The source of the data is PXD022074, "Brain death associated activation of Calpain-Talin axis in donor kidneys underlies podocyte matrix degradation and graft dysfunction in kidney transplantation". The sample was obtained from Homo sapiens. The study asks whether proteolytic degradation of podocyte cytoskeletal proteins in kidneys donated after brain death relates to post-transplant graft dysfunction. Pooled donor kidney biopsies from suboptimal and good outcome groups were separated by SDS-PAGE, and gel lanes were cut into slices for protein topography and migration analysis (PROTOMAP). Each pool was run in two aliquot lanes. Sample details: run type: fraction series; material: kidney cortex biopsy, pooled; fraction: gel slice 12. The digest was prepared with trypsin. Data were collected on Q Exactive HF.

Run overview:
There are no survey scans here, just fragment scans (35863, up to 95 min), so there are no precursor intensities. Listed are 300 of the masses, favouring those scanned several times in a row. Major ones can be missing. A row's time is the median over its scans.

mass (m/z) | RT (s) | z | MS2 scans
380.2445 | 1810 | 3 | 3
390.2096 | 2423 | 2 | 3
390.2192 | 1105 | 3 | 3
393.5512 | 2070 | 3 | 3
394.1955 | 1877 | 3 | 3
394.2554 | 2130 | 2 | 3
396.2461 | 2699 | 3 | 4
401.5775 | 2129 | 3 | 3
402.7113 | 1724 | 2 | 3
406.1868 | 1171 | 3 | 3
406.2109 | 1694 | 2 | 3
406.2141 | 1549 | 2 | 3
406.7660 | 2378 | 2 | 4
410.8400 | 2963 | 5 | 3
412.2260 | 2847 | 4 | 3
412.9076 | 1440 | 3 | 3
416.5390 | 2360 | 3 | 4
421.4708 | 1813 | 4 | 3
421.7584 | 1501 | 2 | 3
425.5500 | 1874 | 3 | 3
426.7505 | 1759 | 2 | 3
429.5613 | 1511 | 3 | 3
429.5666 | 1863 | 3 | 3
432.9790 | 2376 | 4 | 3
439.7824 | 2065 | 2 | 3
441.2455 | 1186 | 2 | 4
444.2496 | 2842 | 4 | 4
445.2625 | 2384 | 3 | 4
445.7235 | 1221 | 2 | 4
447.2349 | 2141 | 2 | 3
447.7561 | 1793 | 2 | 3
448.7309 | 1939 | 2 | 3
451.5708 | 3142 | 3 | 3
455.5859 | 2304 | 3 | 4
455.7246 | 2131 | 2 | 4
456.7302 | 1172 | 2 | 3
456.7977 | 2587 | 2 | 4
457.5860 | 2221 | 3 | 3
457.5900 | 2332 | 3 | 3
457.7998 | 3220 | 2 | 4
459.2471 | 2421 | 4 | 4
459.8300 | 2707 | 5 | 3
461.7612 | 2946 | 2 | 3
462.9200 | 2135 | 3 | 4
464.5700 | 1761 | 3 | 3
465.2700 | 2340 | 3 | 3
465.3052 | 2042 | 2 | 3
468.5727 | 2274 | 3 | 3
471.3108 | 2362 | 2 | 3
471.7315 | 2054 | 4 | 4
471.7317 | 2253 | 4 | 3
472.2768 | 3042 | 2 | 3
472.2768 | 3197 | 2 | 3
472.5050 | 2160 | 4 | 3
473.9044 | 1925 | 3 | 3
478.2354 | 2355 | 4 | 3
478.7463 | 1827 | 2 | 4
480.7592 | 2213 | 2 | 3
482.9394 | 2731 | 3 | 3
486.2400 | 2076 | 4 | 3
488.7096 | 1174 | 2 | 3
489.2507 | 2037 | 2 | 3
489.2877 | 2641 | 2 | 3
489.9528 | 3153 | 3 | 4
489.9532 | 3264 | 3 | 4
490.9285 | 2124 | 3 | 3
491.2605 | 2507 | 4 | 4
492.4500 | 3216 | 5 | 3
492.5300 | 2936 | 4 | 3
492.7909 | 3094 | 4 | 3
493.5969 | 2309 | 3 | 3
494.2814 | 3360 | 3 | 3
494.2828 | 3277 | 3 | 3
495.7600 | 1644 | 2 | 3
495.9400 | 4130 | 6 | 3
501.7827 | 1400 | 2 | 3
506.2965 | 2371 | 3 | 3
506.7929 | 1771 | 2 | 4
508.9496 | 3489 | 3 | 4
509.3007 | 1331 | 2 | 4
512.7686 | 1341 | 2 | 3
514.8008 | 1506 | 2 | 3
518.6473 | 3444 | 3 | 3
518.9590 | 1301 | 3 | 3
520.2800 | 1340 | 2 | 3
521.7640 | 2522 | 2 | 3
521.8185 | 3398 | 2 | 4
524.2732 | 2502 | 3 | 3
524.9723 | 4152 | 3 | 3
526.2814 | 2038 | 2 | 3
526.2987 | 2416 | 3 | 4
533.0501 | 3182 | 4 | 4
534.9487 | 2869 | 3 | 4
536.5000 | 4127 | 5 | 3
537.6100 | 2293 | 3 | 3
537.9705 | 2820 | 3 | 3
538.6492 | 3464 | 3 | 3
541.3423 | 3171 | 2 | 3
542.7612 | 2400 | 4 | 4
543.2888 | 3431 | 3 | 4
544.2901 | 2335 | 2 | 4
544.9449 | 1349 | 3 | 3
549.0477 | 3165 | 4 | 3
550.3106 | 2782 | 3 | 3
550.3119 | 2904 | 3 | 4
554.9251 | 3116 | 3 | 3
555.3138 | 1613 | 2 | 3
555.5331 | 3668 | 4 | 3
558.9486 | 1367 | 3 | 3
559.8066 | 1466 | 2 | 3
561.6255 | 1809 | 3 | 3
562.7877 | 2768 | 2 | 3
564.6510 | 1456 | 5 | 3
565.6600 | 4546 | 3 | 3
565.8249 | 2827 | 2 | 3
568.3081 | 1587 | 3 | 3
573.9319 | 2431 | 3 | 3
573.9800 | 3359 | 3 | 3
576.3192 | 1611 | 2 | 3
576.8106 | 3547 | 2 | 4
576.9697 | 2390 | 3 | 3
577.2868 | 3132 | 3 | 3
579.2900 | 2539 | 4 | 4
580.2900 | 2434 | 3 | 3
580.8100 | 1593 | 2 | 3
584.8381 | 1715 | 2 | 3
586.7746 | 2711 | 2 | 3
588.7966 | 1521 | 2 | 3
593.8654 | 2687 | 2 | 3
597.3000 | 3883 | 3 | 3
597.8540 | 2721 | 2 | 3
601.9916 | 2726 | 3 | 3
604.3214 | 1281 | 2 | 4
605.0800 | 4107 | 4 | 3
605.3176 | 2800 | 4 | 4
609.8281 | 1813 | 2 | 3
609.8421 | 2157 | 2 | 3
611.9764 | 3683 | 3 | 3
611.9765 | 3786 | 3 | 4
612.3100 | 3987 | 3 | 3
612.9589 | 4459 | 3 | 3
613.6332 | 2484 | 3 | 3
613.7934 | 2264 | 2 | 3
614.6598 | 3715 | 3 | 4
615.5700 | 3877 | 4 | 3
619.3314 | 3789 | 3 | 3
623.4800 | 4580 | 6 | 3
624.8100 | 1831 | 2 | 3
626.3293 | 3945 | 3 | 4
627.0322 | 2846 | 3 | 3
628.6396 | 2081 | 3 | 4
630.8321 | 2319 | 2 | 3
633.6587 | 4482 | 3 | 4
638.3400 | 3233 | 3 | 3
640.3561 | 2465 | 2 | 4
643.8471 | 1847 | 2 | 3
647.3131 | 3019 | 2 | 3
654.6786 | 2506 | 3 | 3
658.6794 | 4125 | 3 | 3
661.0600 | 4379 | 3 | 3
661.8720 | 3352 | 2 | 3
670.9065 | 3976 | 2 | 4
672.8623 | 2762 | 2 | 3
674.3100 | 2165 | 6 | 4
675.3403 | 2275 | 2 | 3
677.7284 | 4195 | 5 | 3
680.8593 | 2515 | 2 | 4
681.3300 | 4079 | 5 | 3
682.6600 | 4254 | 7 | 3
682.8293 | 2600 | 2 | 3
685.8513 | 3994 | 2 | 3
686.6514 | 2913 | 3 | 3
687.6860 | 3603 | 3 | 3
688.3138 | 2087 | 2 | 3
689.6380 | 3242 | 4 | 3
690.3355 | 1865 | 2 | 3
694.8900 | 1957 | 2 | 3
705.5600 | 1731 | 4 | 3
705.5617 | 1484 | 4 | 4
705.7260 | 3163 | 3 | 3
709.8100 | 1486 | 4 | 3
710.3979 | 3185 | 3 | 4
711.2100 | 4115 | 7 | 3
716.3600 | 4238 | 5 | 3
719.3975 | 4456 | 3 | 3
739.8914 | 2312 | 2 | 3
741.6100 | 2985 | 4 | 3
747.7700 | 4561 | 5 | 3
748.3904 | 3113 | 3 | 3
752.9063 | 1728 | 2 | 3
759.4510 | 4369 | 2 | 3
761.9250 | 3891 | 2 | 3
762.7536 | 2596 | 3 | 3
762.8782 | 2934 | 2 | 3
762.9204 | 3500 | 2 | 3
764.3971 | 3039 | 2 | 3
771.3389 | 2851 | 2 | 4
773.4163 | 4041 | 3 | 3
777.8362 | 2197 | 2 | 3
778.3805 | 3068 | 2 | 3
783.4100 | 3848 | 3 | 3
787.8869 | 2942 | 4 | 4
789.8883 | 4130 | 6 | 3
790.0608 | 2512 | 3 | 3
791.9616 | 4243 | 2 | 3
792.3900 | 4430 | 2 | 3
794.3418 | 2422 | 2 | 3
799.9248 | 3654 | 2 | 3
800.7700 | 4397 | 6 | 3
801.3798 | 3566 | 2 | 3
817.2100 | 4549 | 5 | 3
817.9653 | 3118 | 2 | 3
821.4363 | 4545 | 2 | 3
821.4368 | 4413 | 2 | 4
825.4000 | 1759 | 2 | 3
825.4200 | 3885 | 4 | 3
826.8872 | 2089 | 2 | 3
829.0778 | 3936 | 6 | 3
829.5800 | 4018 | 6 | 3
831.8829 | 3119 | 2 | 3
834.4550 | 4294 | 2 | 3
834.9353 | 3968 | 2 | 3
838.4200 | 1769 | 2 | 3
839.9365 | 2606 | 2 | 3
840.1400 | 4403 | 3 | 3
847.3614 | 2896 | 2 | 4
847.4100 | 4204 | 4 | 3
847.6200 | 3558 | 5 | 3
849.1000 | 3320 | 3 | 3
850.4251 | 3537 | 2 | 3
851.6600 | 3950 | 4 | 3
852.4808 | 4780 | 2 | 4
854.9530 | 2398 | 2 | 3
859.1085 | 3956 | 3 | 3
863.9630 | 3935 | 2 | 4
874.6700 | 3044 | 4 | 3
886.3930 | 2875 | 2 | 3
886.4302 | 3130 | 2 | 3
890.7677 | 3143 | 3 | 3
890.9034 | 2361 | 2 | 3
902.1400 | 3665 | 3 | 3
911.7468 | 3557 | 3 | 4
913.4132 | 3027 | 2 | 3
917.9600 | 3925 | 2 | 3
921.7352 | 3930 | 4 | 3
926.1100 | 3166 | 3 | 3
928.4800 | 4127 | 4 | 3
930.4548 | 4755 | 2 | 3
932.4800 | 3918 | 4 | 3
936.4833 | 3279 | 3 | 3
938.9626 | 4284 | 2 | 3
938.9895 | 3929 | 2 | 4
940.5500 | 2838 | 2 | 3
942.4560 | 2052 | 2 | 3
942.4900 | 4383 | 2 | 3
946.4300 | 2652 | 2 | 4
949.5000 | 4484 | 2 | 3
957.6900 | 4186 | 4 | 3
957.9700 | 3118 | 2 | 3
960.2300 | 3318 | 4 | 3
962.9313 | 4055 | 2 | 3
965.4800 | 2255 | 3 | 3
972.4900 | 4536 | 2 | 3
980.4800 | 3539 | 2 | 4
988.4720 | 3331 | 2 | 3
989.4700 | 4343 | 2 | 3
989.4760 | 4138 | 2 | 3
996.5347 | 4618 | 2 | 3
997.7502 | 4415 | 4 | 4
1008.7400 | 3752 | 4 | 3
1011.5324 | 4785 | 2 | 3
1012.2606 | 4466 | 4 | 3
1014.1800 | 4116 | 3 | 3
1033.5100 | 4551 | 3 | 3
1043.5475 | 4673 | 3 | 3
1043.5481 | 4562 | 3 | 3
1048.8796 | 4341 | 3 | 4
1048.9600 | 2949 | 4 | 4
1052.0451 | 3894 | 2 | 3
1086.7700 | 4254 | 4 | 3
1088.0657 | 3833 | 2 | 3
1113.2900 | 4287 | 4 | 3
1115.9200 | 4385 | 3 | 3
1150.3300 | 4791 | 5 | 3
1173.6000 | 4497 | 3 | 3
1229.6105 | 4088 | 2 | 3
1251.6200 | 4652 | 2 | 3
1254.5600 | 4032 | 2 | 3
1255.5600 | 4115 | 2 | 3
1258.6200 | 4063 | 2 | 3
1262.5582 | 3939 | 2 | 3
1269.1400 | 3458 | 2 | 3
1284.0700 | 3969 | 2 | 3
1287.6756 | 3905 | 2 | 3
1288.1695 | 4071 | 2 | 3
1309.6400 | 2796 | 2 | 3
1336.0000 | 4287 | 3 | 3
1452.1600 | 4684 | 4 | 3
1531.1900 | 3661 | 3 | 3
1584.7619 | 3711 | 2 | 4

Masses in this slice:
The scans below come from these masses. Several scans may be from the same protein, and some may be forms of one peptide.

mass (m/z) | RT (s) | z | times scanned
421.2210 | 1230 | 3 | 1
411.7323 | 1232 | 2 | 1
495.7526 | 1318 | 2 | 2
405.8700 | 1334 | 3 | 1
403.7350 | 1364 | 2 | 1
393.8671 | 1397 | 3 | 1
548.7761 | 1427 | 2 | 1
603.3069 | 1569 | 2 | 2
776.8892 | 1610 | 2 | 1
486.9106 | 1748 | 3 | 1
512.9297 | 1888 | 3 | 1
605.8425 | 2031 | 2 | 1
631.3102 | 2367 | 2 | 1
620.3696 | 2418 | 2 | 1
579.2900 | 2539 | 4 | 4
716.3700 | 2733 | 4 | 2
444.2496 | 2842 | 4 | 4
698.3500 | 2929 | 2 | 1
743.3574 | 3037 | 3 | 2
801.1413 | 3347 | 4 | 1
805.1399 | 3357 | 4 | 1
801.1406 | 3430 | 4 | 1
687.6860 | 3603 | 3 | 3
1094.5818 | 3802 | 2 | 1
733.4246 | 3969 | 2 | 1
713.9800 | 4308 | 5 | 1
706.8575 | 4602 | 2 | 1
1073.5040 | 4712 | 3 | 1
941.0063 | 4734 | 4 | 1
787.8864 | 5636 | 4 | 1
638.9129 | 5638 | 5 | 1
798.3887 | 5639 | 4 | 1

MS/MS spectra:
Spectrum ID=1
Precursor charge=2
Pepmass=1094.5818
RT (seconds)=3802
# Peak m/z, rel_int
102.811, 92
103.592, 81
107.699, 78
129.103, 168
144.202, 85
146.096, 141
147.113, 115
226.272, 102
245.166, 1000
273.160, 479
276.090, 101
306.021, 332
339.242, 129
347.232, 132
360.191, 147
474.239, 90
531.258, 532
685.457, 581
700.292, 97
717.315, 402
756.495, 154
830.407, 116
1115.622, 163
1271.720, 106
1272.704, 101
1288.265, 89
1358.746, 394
Peak labels:
  147.113 y1
  347.232 y3
  685.457 y6
  756.495 y7
  1115.622 y10
  1271.720 y12
  1358.746 y13
  273.160 b2
  360.191 b3
  474.239 b4
  531.258 b5
  717.315 b7
  830.407 b8
  129.103 y1-H2O
  700.292 b7-NH3
  245.166 a2
Top hit: [+26.0157]-VFSNGADLSGVTEEAPLKLSK (0.90)

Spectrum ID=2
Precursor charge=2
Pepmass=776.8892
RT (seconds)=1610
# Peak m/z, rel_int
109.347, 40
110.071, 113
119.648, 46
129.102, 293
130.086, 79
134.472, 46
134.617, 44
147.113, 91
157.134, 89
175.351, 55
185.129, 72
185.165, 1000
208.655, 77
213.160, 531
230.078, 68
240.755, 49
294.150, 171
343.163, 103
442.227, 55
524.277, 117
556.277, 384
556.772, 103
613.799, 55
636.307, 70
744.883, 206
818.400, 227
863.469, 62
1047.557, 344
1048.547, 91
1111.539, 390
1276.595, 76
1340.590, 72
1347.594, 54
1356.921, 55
Peak labels:
  147.113 y1
  294.150 y2
  636.307 y5
  1111.539 y9
  556.277 y9++
  613.799 y10++
  1340.590 y11
  213.160 b2
  442.227 b4
  129.102 y1-H2O
  130.086 y1-NH3
  863.469 y7-CH4SO
  524.277 y9-CH4SO++
  185.165 a2
  230.078 int(ND)
  343.163 int(IND)
Top hit: VINDPSYKENVM[+15.9949]K (0.99)

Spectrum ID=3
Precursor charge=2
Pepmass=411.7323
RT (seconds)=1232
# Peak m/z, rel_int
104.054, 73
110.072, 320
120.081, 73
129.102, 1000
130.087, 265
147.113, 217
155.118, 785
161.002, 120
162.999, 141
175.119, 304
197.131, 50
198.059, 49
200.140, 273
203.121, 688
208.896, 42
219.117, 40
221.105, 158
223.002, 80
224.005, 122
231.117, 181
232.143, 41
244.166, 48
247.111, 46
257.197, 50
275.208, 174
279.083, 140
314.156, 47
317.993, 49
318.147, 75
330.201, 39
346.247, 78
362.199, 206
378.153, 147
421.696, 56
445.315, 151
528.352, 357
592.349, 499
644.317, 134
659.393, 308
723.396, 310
Peak labels:
  147.113 y1
  275.208 y2
  346.247 y3
  445.315 y4
  592.349 y5
  723.396 y6
  362.199 y6++
  231.117 b2
  378.153 b3
  129.102 y1-H2O
  130.087 y1-NH3
  257.197 y2-H2O
  528.352 y5-CH4SO
  659.393 y6-CH4SO
  330.201 y6-CH4SO++
  314.156 b3-CH4SO
  203.121 a2
  318.147 int(M[+15.9949]VA)
  104.054 immonium M
Top hit: VMM[+15.9949]VAKK (0.99)

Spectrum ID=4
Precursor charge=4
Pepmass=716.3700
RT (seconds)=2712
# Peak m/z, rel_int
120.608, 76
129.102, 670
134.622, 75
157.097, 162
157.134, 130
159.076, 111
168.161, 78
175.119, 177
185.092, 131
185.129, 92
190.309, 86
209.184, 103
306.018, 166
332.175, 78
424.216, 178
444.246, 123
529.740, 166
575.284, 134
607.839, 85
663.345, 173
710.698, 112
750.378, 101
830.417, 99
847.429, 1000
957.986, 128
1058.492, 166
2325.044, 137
Peak labels:
  175.119 y1
  663.345 y5
  332.175 y5++
  750.378 y6
  847.429 y7
  424.216 y7++
  444.246 b4
  957.986 b18++
  157.097 int(PS-CO)
  157.134 int(IA-CO)
  185.092 int(PS)
  185.129 int(IA)
Top hit: LSKDPN[+0.9840]IVIAKM[+15.9949]DATANDVPSPYEVR via the M+2 peak (0.25); else LSKDPNIVIAKM[+15.9949]DATAN[+0.9840]DVPSPYEVR via the M+2 peak (0.20); else LSKDPNIVIAKM[+15.9949]DATANDVPSPYEVR via the M+3 peak (0.10); else none of these (0.45)
The 1 Da shift has two readings: isotope or deamidation.

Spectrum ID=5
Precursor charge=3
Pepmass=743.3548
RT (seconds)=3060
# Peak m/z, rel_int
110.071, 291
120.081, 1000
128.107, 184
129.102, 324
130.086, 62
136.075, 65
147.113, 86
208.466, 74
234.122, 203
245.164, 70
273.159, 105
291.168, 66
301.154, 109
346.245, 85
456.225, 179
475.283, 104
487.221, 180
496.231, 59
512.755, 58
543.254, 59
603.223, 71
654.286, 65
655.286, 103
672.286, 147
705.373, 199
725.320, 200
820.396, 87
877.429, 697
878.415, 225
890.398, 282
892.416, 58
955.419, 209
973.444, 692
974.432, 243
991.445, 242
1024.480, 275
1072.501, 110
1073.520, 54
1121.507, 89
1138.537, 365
Peak labels:
  147.113 y1
  346.245 y3
  475.283 y4
  705.373 y6
  820.396 y7
  877.429 y8
  1024.480 y9
  512.755 y9++
  1138.537 y10
  456.225 b3
  543.254 b4
  672.286 b5
  890.398 b7
  991.445 b8
  496.231 b8++
  129.102 y1-H2O
  130.086 y1-NH3
  1121.507 y10-NH3
  878.415 y16-NH3++
  301.154 b2-H2O
  654.286 b5-H2O
  725.320 b6-H2O
  973.444 b8-H2O
  487.221 b8-H2O++
  1072.501 b9-H2O
  128.107 a1
  291.168 a2
  110.071 immonium H
  120.081 immonium F
  136.075 immonium Y
Top hit: [+42.0106]-LYHSEAFTVNFGDTEEAKK (0.90)

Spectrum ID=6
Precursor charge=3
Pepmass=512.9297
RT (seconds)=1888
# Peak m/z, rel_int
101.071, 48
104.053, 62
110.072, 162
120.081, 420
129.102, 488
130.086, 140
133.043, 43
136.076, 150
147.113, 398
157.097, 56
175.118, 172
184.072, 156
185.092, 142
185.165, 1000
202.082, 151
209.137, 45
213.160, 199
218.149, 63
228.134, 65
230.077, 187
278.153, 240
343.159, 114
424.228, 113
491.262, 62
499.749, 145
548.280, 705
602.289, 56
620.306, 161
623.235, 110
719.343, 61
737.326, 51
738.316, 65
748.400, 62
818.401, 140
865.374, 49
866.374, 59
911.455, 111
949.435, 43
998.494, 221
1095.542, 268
Compared with scan 2, this peptide measures about 16.00 Da lighter. Shared peaks include that scan's b2 and y1. Shifted by that mass, divided by the ion's charge: that scan's y2 to 278.153, y5 to 620.306, y9 to 1095.542, y9++ to 548.280.
Peak labels:
  147.113 y1
  278.153 y2
  491.262 y4
  620.306 y5
  748.400 y6
  911.455 y7
  998.494 y8
  499.749 y8++
  1095.542 y9
  548.280 y9++
  719.343 y12++
  213.160 b2
  129.102 y1-H2O
  130.086 y1-NH3
  602.289 y5-H2O
  185.165 a2
  157.097 int(PS-CO)
  185.092 int(PS)
  202.082 int(ND-CO)
  228.134 int(IN)
  230.077 int(ND)
  343.159 int(IND)
  104.053 immonium M
  136.076 immonium Y
Top hit: VINDPSYKENVMK (0.99)

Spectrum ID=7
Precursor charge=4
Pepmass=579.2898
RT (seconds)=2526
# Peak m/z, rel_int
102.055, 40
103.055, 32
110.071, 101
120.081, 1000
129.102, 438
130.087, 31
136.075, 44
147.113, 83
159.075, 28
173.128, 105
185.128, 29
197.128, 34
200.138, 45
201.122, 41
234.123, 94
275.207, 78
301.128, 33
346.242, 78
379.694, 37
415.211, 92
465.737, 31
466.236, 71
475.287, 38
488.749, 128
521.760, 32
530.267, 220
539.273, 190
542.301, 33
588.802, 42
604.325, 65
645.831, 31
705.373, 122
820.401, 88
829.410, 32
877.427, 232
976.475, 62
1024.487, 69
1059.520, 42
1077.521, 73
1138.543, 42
Compared with scan 5, the neutral mass is about 86.09 Da heavier. Shared peaks include that scan's y1, y3, y4, y6, y7, y8, y9 and y10. Shifted by that mass, divided by the ion's charge: that scan's b3 to 542.301 (b4 here), b7 to 976.475 (b8 here), b8 to 1077.521 (b9 here), b8++ to 539.273 (b9++ here).
Peak labels:
  147.113 y1
  275.207 y2
  346.242 y3
  475.287 y4
  604.325 y5
  705.373 y6
  820.401 y7
  877.427 y8
  1024.487 y9
  1138.543 y10
  542.301 b4
  379.694 b6++
  829.410 b7
  415.211 b7++
  976.475 b8
  488.749 b8++
  1077.521 b9
  539.273 b9++
  588.802 b10++
  645.831 b11++
  129.102 y1-H2O
  130.087 y1-NH3
  1059.520 b9-H2O
  530.267 b9-H2O++
  173.128 int(TV-CO)
  200.138 int(AK)
  201.122 int(TV)
  301.128 int(YH)
  102.055 immonium E
  110.071 immonium H
  120.081 immonium F
  136.075 immonium Y
Top hit: KLYHSEAFTVNFGDTEEAKK (0.99)

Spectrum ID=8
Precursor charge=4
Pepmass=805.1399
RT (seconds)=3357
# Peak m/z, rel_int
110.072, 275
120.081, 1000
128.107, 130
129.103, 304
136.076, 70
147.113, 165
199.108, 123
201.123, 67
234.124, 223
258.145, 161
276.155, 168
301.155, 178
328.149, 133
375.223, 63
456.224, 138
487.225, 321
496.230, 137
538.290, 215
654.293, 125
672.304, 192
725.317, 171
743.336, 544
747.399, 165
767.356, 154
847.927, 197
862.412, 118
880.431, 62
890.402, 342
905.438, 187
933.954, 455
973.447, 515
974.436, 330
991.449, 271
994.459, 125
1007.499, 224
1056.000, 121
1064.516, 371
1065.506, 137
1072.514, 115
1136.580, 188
Compared with scan 5, this peptide measures about 989.49 Da heavier. Shared peaks include that scan's b3, b7, b8, b8++ and y1. Moved by the same mass, divided by the ion's charge: scan 5's y9++ to 1007.499 (y17++ here).
Peak labels:
  147.113 y1
  276.155 y2
  375.223 y3
  538.290 y4
  767.356 y6
  880.431 y7
  1136.580 y9
  847.927 y14++
  905.438 y15++
  933.954 y16++
  1007.499 y17++
  1064.516 y18++
  456.224 b3
  672.304 b5
  743.336 b6
  890.402 b7
  991.449 b8
  496.230 b8++
  129.103 y1-H2O
  258.145 y2-H2O
  1056.000 y18-NH3++
  301.155 b2-H2O
  654.293 b5-H2O
  725.317 b6-H2O
  973.447 b8-H2O
  487.225 b8-H2O++
  1072.514 b9-H2O
  128.107 a1
  862.412 a7
  201.123 int(TV)
  110.072 immonium H
  120.081 immonium F
  136.076 immonium Y
Top hit: [+42.0106]-LYHSEAFTVNFGDTEEAKKQINDYVEK (0.90)

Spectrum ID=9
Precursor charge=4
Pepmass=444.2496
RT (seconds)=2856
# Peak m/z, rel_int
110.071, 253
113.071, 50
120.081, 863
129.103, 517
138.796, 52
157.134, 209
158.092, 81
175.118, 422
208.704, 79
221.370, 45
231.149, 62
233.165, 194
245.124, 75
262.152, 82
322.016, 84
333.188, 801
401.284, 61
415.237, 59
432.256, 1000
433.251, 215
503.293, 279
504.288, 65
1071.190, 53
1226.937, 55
Peak labels:
  175.118 y1
  262.152 y2
  333.188 y3
  432.256 y4
  503.293 y5
  504.288 b4
  158.092 y1-NH3
  245.124 y2-NH3
  415.237 y4-NH3
  110.071 immonium H
  120.081 immonium F
Top hit: KFLDAGHKLNFAVASR (0.90)

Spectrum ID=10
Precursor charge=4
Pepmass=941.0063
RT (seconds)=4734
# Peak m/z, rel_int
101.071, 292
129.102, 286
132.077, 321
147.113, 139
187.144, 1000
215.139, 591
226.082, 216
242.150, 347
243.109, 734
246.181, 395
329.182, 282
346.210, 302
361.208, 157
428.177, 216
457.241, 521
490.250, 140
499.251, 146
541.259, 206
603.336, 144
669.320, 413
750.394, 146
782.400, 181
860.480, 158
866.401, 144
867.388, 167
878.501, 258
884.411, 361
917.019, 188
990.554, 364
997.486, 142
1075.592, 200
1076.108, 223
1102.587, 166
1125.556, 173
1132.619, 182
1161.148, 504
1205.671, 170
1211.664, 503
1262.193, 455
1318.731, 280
Peak labels:
  147.113 y1
  246.181 y2
  361.208 y3
  490.250 y4
  603.336 y5
  750.394 y6
  878.501 y7
  1205.671 y10
  860.480 y15++
  917.019 y16++
  990.554 y17++
  1132.619 y20++
  1161.148 y21++
  1211.664 y22++
  1262.193 y23++
  1318.731 y24++
  215.139 b2
  329.182 b3
  457.241 b4
  669.320 b6
  884.411 b8
  997.486 b9
  1125.556 b10
  129.102 y1-H2O
  866.401 b8-H2O
  867.388 b8-NH3
  187.144 a2
  242.150 int(QL)
  243.109 int(NQ)
  428.177 int(QPDS)
  541.259 int(PDSQL)
  101.071 immonium Q
Top hit: TLNQPDSQLQLTTGNGLFLSEGLKLVDKFLEDVK (0.99)

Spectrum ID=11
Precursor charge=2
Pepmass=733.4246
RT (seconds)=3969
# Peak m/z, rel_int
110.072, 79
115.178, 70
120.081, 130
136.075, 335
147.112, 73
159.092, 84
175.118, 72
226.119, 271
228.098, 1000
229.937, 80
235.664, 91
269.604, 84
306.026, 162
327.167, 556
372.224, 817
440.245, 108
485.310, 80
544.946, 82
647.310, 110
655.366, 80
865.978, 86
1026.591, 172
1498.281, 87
Peak labels:
  147.112 y1
  372.224 y3
  485.310 y4
  1026.591 y10
  228.098 b2
  327.167 b3
  440.245 b4
  226.119 int(PQ)
Top hit: [+42.0106]-ANVIASALAQIPQK (0.40); else none of these (0.60)

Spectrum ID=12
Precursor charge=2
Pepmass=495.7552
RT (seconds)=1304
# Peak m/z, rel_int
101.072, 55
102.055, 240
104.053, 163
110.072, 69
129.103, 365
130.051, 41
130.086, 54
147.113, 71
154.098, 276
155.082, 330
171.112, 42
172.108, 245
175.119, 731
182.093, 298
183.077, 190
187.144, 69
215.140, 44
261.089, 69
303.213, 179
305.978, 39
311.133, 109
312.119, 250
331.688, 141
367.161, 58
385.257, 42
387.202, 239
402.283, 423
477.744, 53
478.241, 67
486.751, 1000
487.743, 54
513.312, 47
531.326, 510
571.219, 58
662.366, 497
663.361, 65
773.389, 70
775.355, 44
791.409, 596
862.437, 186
Peak labels:
  175.119 y1
  303.213 y2
  402.283 y3
  531.326 y4
  662.366 y5
  331.688 y5++
  791.409 y6
  385.257 y3-NH3
  513.312 y4-H2O
  387.202 y6-H2O++
  182.093 b2-H2O
  183.077 b2-NH3
  311.133 b3-H2O
  312.119 b3-NH3
  571.219 b5-H2O
  101.072 a1
  172.108 a2
  486.751 p-H2O++
  261.089 int(EM)
  102.055 immonium E
  104.053 immonium M
Top hit: QAEMEVKR (0.99)

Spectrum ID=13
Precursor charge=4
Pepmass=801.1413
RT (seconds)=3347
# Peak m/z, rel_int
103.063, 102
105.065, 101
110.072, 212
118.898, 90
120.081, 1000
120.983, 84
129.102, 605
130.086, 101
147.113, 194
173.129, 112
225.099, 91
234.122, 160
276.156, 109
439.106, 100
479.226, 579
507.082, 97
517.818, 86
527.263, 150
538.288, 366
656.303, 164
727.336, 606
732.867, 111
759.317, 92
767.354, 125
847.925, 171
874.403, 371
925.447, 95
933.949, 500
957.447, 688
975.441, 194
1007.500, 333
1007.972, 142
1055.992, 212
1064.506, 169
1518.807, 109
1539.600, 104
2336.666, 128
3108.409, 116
Against scan 8, the neutral mass is about 15.99 Da lighter. Shared peaks include that scan's y1, y2, y4, y6, y14++, y16++, y17++ and y18++. Moved by the same mass: that scan's b5 to 656.303, b6 to 727.336, b7 to 874.403, b8 to 975.441.
Peak labels:
  147.113 y1
  276.156 y2
  538.288 y4
  767.354 y6
  847.925 y14++
  933.949 y16++
  1007.500 y17++
  1064.506 y18++
  527.263 b4
  656.303 b5
  727.336 b6
  874.403 b7
  975.441 b8
  129.102 y1-H2O
  130.086 y1-NH3
  925.447 y16-NH3++
  1055.992 y18-NH3++
  957.447 b8-H2O
  479.226 b8-H2O++
  225.099 int(HS)
  110.072 immonium H
  120.081 immonium F
Top hit: [+26.0157]-LYHSEAFTVNFGDTEEAKKQINDYVEK (0.90)

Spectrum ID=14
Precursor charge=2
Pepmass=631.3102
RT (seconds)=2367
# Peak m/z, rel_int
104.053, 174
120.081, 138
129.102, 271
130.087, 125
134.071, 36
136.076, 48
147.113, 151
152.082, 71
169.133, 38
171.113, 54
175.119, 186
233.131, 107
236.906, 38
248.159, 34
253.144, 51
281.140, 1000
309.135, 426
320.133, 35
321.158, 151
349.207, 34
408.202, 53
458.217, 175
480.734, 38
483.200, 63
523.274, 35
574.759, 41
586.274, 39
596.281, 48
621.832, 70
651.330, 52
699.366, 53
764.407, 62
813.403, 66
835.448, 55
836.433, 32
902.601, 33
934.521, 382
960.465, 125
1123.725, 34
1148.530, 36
Peak labels:
  147.113 y1
  321.158 y2
  458.217 y3
  586.274 y4
  699.366 y5
  813.403 y6
  960.465 y7
  480.734 y7++
  1148.530 y9
  574.759 y9++
  171.113 b2
  129.102 y1-H2O
  130.087 y1-NH3
  104.053 immonium M
  120.081 immonium F
Top hit: LGMFNIQHC[+71.0371]K (0.90)

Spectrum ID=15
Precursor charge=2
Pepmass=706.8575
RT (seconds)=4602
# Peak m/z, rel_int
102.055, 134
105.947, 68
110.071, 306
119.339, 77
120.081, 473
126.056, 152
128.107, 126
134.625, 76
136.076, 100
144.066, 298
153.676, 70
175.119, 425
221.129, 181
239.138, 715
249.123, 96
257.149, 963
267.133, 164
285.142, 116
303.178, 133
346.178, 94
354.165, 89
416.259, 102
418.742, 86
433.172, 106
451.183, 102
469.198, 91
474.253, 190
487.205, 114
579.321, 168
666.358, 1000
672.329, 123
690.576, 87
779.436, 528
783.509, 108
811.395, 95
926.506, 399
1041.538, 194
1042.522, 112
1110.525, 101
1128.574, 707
Peak labels:
  175.119 y1
  303.178 y2
  416.259 y3
  579.321 y4
  666.358 y5
  779.436 y6
  926.506 y7
  1041.538 y8
  1128.574 y9
  285.142 b2
  487.205 b4
  1110.525 b9
  267.133 b2-H2O
  354.165 b3-H2O
  469.198 b4-H2O
  144.066 a1
  257.149 a2
  102.055 immonium E
  120.081 immonium F
  136.076 immonium Y
Top hit: [+42.0106]-ELSDFISYLQR (0.65); else none of these (0.35)

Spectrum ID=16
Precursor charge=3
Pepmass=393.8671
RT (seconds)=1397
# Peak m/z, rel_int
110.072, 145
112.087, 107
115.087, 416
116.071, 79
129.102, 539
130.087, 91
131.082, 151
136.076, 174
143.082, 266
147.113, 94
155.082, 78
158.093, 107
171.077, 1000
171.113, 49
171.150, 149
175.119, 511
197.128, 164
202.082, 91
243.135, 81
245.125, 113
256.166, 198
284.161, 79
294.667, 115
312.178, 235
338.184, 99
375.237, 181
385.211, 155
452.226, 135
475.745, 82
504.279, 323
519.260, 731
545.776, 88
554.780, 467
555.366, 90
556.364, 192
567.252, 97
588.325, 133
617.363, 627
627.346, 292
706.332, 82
Peak labels:
  175.119 y1
  338.184 y2
  452.226 y3
  567.252 y4
  475.745 y7++
  519.260 y8++
  554.780 y9++
  143.082 b2
  158.093 y1-NH3
  706.332 y5-NH3
  545.776 y9-H2O++
  115.087 a2
  112.087 immonium R-NH3
  136.076 immonium Y
Top hit: AASNLRDNYR (0.99)

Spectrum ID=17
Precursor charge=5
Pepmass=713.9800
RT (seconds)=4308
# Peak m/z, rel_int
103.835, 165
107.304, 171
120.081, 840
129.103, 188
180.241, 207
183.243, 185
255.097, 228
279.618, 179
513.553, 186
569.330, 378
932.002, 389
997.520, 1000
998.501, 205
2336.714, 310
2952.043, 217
Peak labels:
  569.330 y5
  997.520 y9
  932.002 b19++
  129.103 y1-H2O
  120.081 immonium F
Top hit: AVHKAVLTIDEKGTEAAGAMFLEAIPMSIPPEVK via the M+2 peak (0.60); else none of these (0.40)

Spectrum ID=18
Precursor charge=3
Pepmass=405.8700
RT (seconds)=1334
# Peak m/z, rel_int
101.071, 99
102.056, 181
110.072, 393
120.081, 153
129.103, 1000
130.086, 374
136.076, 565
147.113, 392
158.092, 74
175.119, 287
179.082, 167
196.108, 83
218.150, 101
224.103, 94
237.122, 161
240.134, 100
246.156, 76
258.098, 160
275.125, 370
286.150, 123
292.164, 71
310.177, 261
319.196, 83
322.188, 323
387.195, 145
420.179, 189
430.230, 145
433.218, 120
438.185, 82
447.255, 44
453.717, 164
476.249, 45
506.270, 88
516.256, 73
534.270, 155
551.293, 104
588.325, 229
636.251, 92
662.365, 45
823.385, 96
Peak labels:
  147.113 y1
  310.177 y2
  286.150 b2
  433.218 b3
  534.270 b4
  662.365 b5
  453.717 b7++
  129.103 y1-H2O
  130.086 y1-NH3
  292.164 y2-H2O
  516.256 b4-H2O
  387.195 b6-H2O++
  506.270 a4
  102.056 immonium E
  120.081 immonium F
  136.076 immonium Y
Top hit: REFTKEDYK (0.90)

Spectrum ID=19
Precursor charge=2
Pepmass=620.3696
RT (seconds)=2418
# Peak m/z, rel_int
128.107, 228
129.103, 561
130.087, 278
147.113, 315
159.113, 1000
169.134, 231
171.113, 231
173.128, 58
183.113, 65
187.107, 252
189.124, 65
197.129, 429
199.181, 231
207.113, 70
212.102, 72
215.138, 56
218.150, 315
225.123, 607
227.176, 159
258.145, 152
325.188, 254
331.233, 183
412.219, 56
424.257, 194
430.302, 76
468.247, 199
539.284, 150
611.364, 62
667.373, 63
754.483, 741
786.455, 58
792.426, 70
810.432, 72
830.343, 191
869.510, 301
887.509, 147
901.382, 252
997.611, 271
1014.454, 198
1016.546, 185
Peak labels:
  147.113 y1
  218.150 y2
  331.233 y3
  430.302 y4
  754.483 y7
  869.510 y8
  997.611 y9
  810.432 b7
  129.103 y1-H2O
  130.087 y1-NH3
  225.123 b2-H2O
  468.247 b4-H2O
  792.426 b7-H2O
  128.107 a1
  215.138 a2
  611.364 p-H2O++
  212.102 int(PN)
  325.188 int(PNI)
  424.257 int(PNIV)
Top hit: [+42.0106]-LSKDPNIVIAK (0.90)

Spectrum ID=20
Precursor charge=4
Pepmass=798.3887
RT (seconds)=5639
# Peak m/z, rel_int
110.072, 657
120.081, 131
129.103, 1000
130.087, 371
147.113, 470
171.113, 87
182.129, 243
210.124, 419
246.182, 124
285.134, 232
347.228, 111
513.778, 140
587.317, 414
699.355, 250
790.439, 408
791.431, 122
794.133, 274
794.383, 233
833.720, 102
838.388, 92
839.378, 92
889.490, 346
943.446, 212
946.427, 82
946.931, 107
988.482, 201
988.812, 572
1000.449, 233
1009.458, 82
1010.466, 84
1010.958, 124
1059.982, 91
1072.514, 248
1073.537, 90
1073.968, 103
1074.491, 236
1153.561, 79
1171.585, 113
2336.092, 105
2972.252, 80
Peak labels:
  147.113 y1
  246.182 y2
  347.228 y3
  790.439 y7
  889.490 y8
  513.778 y9++
  587.317 y10++
  838.388 y14++
  946.427 y16++
  1010.466 y17++
  988.482 y24+++
  699.355 b5
  1072.514 b8
  1171.585 b9
  1009.458 b16++
  839.378 b20+++
  129.103 y1-H2O
  130.087 y1-NH3
  210.124 b2-H2O
  1153.561 b9-H2O
  943.446 b15-NH3++
  1000.449 b16-H2O++
  1073.968 b17-H2O++
  1074.491 b17-NH3++
  794.133 p-NH3++++
  285.134 int(FH)
  110.072 immonium H
  120.081 immonium F
  794.383 p-NH3++++ 13C
  946.931 y16++ 13C
  988.812 y24+++ 13C
Top hit: [+42.0106]-GKWERPFEVKDTEEEDFHVDQVTTVK (0.85); else none of these (0.15)

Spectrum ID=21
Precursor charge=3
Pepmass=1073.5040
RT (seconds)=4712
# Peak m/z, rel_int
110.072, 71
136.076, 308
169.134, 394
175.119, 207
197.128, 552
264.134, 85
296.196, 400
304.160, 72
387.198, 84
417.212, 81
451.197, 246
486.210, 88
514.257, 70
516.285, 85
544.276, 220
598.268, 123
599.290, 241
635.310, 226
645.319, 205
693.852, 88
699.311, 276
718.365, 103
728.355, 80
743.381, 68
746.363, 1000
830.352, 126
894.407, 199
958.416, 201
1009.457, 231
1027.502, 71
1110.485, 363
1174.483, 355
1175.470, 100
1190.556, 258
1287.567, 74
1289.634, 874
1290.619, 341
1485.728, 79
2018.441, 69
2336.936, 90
Peak labels:
  175.119 y1
  304.160 y2
  451.197 y3
  598.268 y4
  699.311 y5
  830.352 y6
  958.416 y7
  1174.483 y9
  1287.567 y10
  486.210 b5
  599.290 b6
  746.363 b7
  1027.502 b10
  514.257 b10++
  1190.556 b11
  1289.634 b12
  645.319 b12++
  693.852 b13++
  1485.728 b14
  743.381 b14++
  387.198 y3-CH4SO
  1110.485 y9-CH4SO
  728.355 b7-H2O
  718.365 a7
  169.134 int(VP-CO)
  197.128 int(VP)
  296.196 int(VPV)
  544.276 int(PPSYV)
  110.072 immonium H
  136.076 immonium Y
Top hit: HSGGFIFPPSYVPVVMSELTDQMTFM[+15.9949]ER (0.99)

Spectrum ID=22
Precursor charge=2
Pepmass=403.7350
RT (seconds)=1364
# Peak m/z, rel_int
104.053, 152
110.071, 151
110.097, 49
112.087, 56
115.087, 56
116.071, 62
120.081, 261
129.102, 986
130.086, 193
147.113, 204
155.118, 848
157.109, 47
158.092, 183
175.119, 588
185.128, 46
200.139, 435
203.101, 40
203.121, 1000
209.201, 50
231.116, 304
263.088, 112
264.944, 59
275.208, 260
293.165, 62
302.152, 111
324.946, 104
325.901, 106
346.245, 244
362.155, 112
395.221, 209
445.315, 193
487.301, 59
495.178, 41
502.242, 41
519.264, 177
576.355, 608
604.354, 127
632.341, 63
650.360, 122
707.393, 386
Relative to scan 3, this peptide measures about 15.99 Da lighter. Recurring here: that scan's b2, y1, y2, y3 and y4. Moved by the same mass: scan 3's b3 to 362.155, y5 to 576.355, y6 to 707.393.
Peak labels:
  147.113 y1
  275.208 y2
  346.245 y3
  445.315 y4
  576.355 y5
  707.393 y6
  231.116 b2
  362.155 b3
  129.102 y1-H2O
  130.086 y1-NH3
  203.121 a2
  395.221 p-NH3++
  200.139 int(AK)
  263.088 int(MM)
  302.152 int(MVA)
  104.053 immonium M
Top hit: VMMVAKK (0.99)

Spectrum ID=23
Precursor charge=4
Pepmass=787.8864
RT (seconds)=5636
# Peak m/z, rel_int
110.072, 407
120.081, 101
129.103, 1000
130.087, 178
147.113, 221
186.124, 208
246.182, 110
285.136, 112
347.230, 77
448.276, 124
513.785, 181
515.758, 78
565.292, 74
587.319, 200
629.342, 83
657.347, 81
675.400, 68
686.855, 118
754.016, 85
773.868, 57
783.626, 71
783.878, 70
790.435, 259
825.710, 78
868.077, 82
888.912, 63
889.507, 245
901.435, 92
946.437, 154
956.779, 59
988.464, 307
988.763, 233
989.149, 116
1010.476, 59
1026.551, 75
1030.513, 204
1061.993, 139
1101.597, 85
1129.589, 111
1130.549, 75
Relative to scan 20, the neutral mass is about 42.01 Da lighter. Recurring here: that scan's y2, y3, y7, y8, y9++, y10++, y16++ and y17++. Shifted by that mass, divided by the ion's charge: scan 20's b5 to 657.347, b8 to 1030.513, b9 to 1129.589, b16++ to 988.464.
Peak labels:
  147.113 y1
  246.182 y2
  347.230 y3
  448.276 y4
  675.400 y6
  790.435 y7
  889.507 y8
  1026.551 y9
  513.785 y9++
  587.319 y10++
  773.868 y13++
  888.912 y15++
  946.437 y16++
  1010.476 y17++
  186.124 b2
  657.347 b5
  1030.513 b8
  515.758 b8++
  1129.589 b9
  565.292 b9++
  629.342 b10++
  686.855 b11++
  988.464 b16++
  1061.993 b17++
  754.016 b18+++
  868.077 b21+++
  129.103 y1-H2O
  130.087 y1-NH3
  783.626 p-NH3++++
  285.136 int(FH)
  110.072 immonium H
  120.081 immonium F
  783.878 p-NH3++++ 13C
Top hit: GKWERPFEVKDTEEEDFHVDQVTTVK (0.99)

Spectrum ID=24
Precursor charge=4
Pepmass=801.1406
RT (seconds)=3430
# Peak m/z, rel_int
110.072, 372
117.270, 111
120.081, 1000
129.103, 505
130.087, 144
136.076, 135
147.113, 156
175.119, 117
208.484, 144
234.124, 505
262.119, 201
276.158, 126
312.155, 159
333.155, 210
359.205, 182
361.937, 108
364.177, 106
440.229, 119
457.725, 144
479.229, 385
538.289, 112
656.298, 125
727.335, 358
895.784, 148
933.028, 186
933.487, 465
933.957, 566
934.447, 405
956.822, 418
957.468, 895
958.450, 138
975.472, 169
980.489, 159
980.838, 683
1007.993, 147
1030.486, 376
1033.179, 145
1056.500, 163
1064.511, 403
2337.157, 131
Peak labels:
  147.113 y1
  276.158 y2
  538.289 y4
  933.957 y16++
  1064.511 y18++
  440.229 b3
  656.298 b5
  727.335 b6
  364.177 b6++
  975.472 b8
  129.103 y1-H2O
  130.087 y1-NH3
  479.229 b8-H2O++
  1056.500 b9-H2O
  110.072 immonium H
  120.081 immonium F
  136.076 immonium Y
Top hit: [+26.0157]-LYHSEAFTVNFGDTEEAKKQINDYVEK (0.35); else none of these (0.65)

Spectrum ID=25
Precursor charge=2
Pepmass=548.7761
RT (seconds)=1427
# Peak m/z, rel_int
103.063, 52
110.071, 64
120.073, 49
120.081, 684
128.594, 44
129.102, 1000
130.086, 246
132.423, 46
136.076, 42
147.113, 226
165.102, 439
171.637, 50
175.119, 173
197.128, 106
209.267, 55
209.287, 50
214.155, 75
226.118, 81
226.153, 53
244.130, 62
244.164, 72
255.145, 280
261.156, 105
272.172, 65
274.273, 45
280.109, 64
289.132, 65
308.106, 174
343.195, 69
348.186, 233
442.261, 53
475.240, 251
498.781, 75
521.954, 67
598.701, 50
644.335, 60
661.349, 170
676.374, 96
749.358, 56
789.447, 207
Peak labels:
  147.113 y1
  261.156 y2
  348.186 y3
  661.349 y6
  789.447 y7
  475.240 y8++
  308.106 b2
  749.358 b6
  129.102 y1-H2O
  130.086 y1-NH3
  244.130 y2-NH3
  280.109 a2
  289.132 int(C[+57.0215]K)
  343.195 int(KDV)
  120.081 immonium F
Top hit: FC[+57.0215]KDVVSNK (0.99)

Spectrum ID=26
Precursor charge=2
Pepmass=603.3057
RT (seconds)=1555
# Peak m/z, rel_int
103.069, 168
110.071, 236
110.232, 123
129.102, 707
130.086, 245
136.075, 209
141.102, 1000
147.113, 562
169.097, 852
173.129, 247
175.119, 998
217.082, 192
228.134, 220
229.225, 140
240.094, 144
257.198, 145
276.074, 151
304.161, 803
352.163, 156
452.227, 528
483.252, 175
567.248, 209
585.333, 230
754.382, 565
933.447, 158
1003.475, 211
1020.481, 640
Compared with scan 16, this peptide measures about 26.02 Da heavier. Shared peaks include scan 16's y1, y3 and y4. Moved by the same mass: scan 16's b2 to 169.097.
Peak labels:
  175.119 y1
  452.227 y3
  567.248 y4
  169.097 b2
  483.252 b5
  754.382 b7
  933.447 y7-NH3
  1020.481 y8-NH3
  352.163 b4-H2O
  141.102 a2
  228.134 a3
  136.075 immonium Y
Top hit: [+26.0157]-AASNLRDNYR (0.85); else none of these (0.15)

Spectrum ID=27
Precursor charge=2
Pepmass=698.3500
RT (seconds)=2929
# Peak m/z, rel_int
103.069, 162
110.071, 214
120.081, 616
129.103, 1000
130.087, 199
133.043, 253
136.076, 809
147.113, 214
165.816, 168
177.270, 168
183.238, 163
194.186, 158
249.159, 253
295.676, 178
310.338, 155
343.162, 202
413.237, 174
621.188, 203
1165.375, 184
Peak labels: nothing assigned
Top hit: no peptide assigned

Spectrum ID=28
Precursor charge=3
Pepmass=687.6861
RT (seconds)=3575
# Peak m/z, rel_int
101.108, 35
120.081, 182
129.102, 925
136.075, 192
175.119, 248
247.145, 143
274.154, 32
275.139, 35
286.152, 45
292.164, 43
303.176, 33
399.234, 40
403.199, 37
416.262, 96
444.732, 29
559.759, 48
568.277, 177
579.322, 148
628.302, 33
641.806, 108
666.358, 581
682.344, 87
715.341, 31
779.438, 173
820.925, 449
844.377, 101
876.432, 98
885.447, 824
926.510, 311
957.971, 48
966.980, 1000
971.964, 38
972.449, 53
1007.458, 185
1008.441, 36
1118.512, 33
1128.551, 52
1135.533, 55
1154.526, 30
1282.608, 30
Peak labels:
  175.119 y1
  303.176 y2
  416.262 y3
  579.322 y4
  666.358 y5
  779.438 y6
  926.510 y7
  1128.551 y9
  820.925 y14++
  885.447 y15++
  966.980 y16++
  292.164 b2
  1135.533 b10
  568.277 b10++
  1282.608 b11
  641.806 b11++
  286.152 y2-NH3
  399.234 y3-NH3
  876.432 y15-H2O++
  957.971 y16-H2O++
  274.154 b2-H2O
  275.139 b2-NH3
  403.199 b3-H2O
  1118.512 b10-NH3
  559.759 b10-NH3++
  101.108 a1
  120.081 immonium F
  136.075 immonium Y
Top hit: KYEGGRELSDFISYLQR (0.99)

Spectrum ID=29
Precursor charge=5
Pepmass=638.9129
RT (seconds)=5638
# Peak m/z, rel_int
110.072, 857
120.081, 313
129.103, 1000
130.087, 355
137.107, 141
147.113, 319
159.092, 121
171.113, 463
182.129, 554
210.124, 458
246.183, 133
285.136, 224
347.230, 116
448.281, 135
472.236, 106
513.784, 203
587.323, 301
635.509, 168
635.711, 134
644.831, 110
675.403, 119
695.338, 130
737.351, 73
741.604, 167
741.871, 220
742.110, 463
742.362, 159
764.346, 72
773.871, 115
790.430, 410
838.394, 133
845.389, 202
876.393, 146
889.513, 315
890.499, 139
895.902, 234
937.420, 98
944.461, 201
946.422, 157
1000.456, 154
The same neutral mass as scan 20, at another charge and at about the same time. The peaks in common include scan 20's y1, y2, y3, y7, y9++, y10++, y14++ and y16++.
Peak labels:
  147.113 y1
  246.183 y2
  347.230 y3
  448.281 y4
  675.403 y6
  790.430 y7
  889.513 y8
  513.784 y9++
  587.323 y10++
  644.831 y11++
  773.871 y13++
  838.394 y14++
  946.422 y16++
  472.236 b7++
  129.103 y1-H2O
  130.087 y1-NH3
  937.420 y16-H2O++
  210.124 b2-H2O
  1000.456 b16-H2O++
  635.509 p-NH3^5
  285.136 int(FH)
  110.072 immonium H
  120.081 immonium F
  159.092 immonium W
  635.711 p-NH3^5 13C
Top hit: [+42.0106]-GKWERPFEVKDTEEEDFHVDQVTTVK (0.80); else none of these (0.20)

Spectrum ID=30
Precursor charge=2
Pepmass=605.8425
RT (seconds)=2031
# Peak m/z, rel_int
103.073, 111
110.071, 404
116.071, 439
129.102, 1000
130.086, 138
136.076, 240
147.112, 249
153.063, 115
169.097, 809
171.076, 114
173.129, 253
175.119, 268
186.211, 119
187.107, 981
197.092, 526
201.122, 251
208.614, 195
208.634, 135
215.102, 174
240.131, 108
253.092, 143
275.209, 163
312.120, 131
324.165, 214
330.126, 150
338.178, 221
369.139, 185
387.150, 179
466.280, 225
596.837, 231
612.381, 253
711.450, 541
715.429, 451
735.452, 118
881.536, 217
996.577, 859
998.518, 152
Peak labels:
  147.112 y1
  275.209 y2
  612.381 y5
  711.450 y6
  996.577 y9
  215.102 b2
  330.126 b3
  387.150 b4
  129.102 y1-H2O
  130.086 y1-NH3
  197.092 b2-H2O
  312.120 b3-H2O
  369.139 b4-H2O
  116.071 a1
  187.107 a2
  596.837 p-H2O++
  324.165 int(VSH)
  110.071 immonium H
Top hit: [+42.0106]-TADGIVSHLKK (0.85); else none of these (0.15)

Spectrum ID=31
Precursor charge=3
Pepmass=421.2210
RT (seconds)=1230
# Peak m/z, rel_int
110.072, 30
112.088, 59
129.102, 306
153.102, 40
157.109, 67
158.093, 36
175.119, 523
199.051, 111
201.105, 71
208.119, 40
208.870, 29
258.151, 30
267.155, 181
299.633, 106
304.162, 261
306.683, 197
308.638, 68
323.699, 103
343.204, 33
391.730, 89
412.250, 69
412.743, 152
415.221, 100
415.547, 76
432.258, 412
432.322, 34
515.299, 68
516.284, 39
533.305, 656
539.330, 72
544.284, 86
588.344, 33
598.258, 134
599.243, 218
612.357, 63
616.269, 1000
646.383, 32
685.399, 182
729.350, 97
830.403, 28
Peak labels:
  175.119 y1
  304.162 y2
  432.258 y3
  533.305 y4
  267.155 y4++
  646.383 y5
  323.699 y5++
  616.269 b5
  308.638 b5++
  729.350 b6
  830.403 b7
  157.109 y1-H2O
  158.093 y1-NH3
  208.119 y3-NH3++
  515.299 y4-H2O
  516.284 y4-NH3
  258.151 y4-H2O++
  598.258 b5-H2O
  599.243 b5-NH3
  299.633 b5-H2O++
  415.221 p-H2O+++
  415.547 p-NH3+++
  112.088 immonium R-NH3
Top hit: QRESDITKER (0.99)

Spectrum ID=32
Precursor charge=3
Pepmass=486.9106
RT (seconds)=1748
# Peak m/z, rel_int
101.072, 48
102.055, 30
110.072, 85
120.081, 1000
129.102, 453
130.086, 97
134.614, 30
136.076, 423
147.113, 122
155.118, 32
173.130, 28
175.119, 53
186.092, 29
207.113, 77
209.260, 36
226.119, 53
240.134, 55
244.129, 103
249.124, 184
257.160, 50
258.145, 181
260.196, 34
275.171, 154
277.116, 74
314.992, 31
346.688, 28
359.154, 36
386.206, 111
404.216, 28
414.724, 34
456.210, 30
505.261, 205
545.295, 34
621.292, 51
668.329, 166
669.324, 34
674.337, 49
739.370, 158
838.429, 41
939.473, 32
Peak labels:
  147.113 y1
  275.171 y2
  404.216 y3
  505.261 y4
  668.329 y5
  739.370 y6
  838.429 y7
  939.473 y8
  277.116 b2
  621.292 b5
  129.102 y1-H2O
  130.086 y1-NH3
  257.160 y2-H2O
  258.145 y2-NH3
  386.206 y3-H2O
  244.129 y4-H2O++
  249.124 a2
  359.154 int(TEQ)
  101.072 immonium Q
  102.055 immonium E
  120.081 immonium F
  136.076 immonium Y
Top hit: FEDKTVAYTEQK (0.99)

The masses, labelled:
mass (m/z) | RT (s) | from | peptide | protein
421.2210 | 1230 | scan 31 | QRESDITKER | TCP1
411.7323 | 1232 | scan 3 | VMM[+15.9949]VAKK | PDIA3
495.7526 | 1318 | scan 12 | QAEMEVKR | UBXN4
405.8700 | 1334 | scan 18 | REFTKEDYK | UBXN4
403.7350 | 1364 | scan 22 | VMMVAKK | PDIA3
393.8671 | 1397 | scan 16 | AASNLRDNYR | PDIA3
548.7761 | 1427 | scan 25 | FC[+57.0215]KDVVSNK | UGT2B7 (or a close relative)
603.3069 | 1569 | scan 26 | [+26.0157]-AASNLRDNYR | PDIA3
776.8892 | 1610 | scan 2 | VINDPSYKENVM[+15.9949]K | UGT2B7 (or a close relative)
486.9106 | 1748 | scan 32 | FEDKTVAYTEQK | PDIA3
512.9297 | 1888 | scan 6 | VINDPSYKENVMK | UGT2B7 (or a close relative)
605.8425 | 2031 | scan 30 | [+42.0106]-TADGIVSHLKK | PDIA3
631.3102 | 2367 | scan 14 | LGMFNIQHC[+71.0371]K | SERPINA1
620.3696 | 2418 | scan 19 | [+42.0106]-LSKDPNIVIAK | PDIA3
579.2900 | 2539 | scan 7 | KLYHSEAFTVNFGDTEEAKK | SERPINA1
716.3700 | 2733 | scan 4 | LSKDPN[+0.9840]IVIAKM[+15.9949]DATANDVPSPYEVR via the M+2 peak (only a guess) | PDIA3, if the peptide is right
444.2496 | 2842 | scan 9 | KFLDAGHKLNFAVASR | PDIA3
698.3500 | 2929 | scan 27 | unlabelled | -
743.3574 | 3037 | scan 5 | [+42.0106]-LYHSEAFTVNFGDTEEAKK | SERPINA1
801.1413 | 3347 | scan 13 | [+26.0157]-LYHSEAFTVNFGDTEEAKKQINDYVEK | SERPINA1
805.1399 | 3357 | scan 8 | [+42.0106]-LYHSEAFTVNFGDTEEAKKQINDYVEK | SERPINA1
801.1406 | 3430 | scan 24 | [+26.0157]-LYHSEAFTVNFGDTEEAKKQINDYVEK (only a guess) | SERPINA1, if the peptide is right
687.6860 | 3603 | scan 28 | KYEGGRELSDFISYLQR | PDIA3
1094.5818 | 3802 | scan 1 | [+26.0157]-VFSNGADLSGVTEEAPLKLSK | SERPINA1
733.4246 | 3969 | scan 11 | [+42.0106]-ANVIASALAQIPQK (only a guess) | UGT2B7, if the peptide is right
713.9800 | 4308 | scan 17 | AVHKAVLTIDEKGTEAAGAMFLEAIPMSIPPEVK via the M+2 peak (uncertain) | SERPINA1, if the peptide is right
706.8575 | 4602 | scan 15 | [+42.0106]-ELSDFISYLQR (uncertain) | PDIA3, if the peptide is right
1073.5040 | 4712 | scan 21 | HSGGFIFPPSYVPVVMSELTDQMTFM[+15.9949]ER | UGT2B7
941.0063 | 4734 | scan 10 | TLNQPDSQLQLTTGNGLFLSEGLKLVDKFLEDVK | SERPINA1
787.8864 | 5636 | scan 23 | GKWERPFEVKDTEEEDFHVDQVTTVK | SERPINA1
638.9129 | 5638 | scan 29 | [+42.0106]-GKWERPFEVKDTEEEDFHVDQVTTVK (uncertain) | SERPINA1, if the peptide is right
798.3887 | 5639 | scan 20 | [+42.0106]-GKWERPFEVKDTEEEDFHVDQVTTVK | SERPINA1

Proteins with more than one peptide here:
- Scans 1, 5, 7, 8, 10, 13, 14, 20 and 23: 7 peptides of Alpha-1-antitrypsin (SERPINA1, P01009). These scans cover residues 126-187, 216-241, 248-257 and 335-355 of its 418 residues. Scans 17, 24 and 29 may belong here too.
- Scans 2, 6, 21 and 25: 3 peptides of UDP-glucuronosyltransferase 2B7 (UGT2B7, P16662). These scans cover residues 126-134, 183-210 and 432-444 of its 529 residues. 2 of the peptides could also come from a close relative. Scan 11 may belong here too.
- Scans 3, 9, 16, 19, 22, 26, 28, 30 and 32: 7 peptides of Protein disulfide-isomerase A3 (PDIA3, P30101). These scans cover residues 120-130, 174-183, 215-226, 283-304, 423-433 and 466-482 of its 505 residues. Scans 4 and 15 may belong here too.
- Scans 12 and 18: 2 peptides of UBX domain-containing protein 4 (UBXN4, Q92575). These scans cover residues 302-309 and 369-377 of its 508 residues.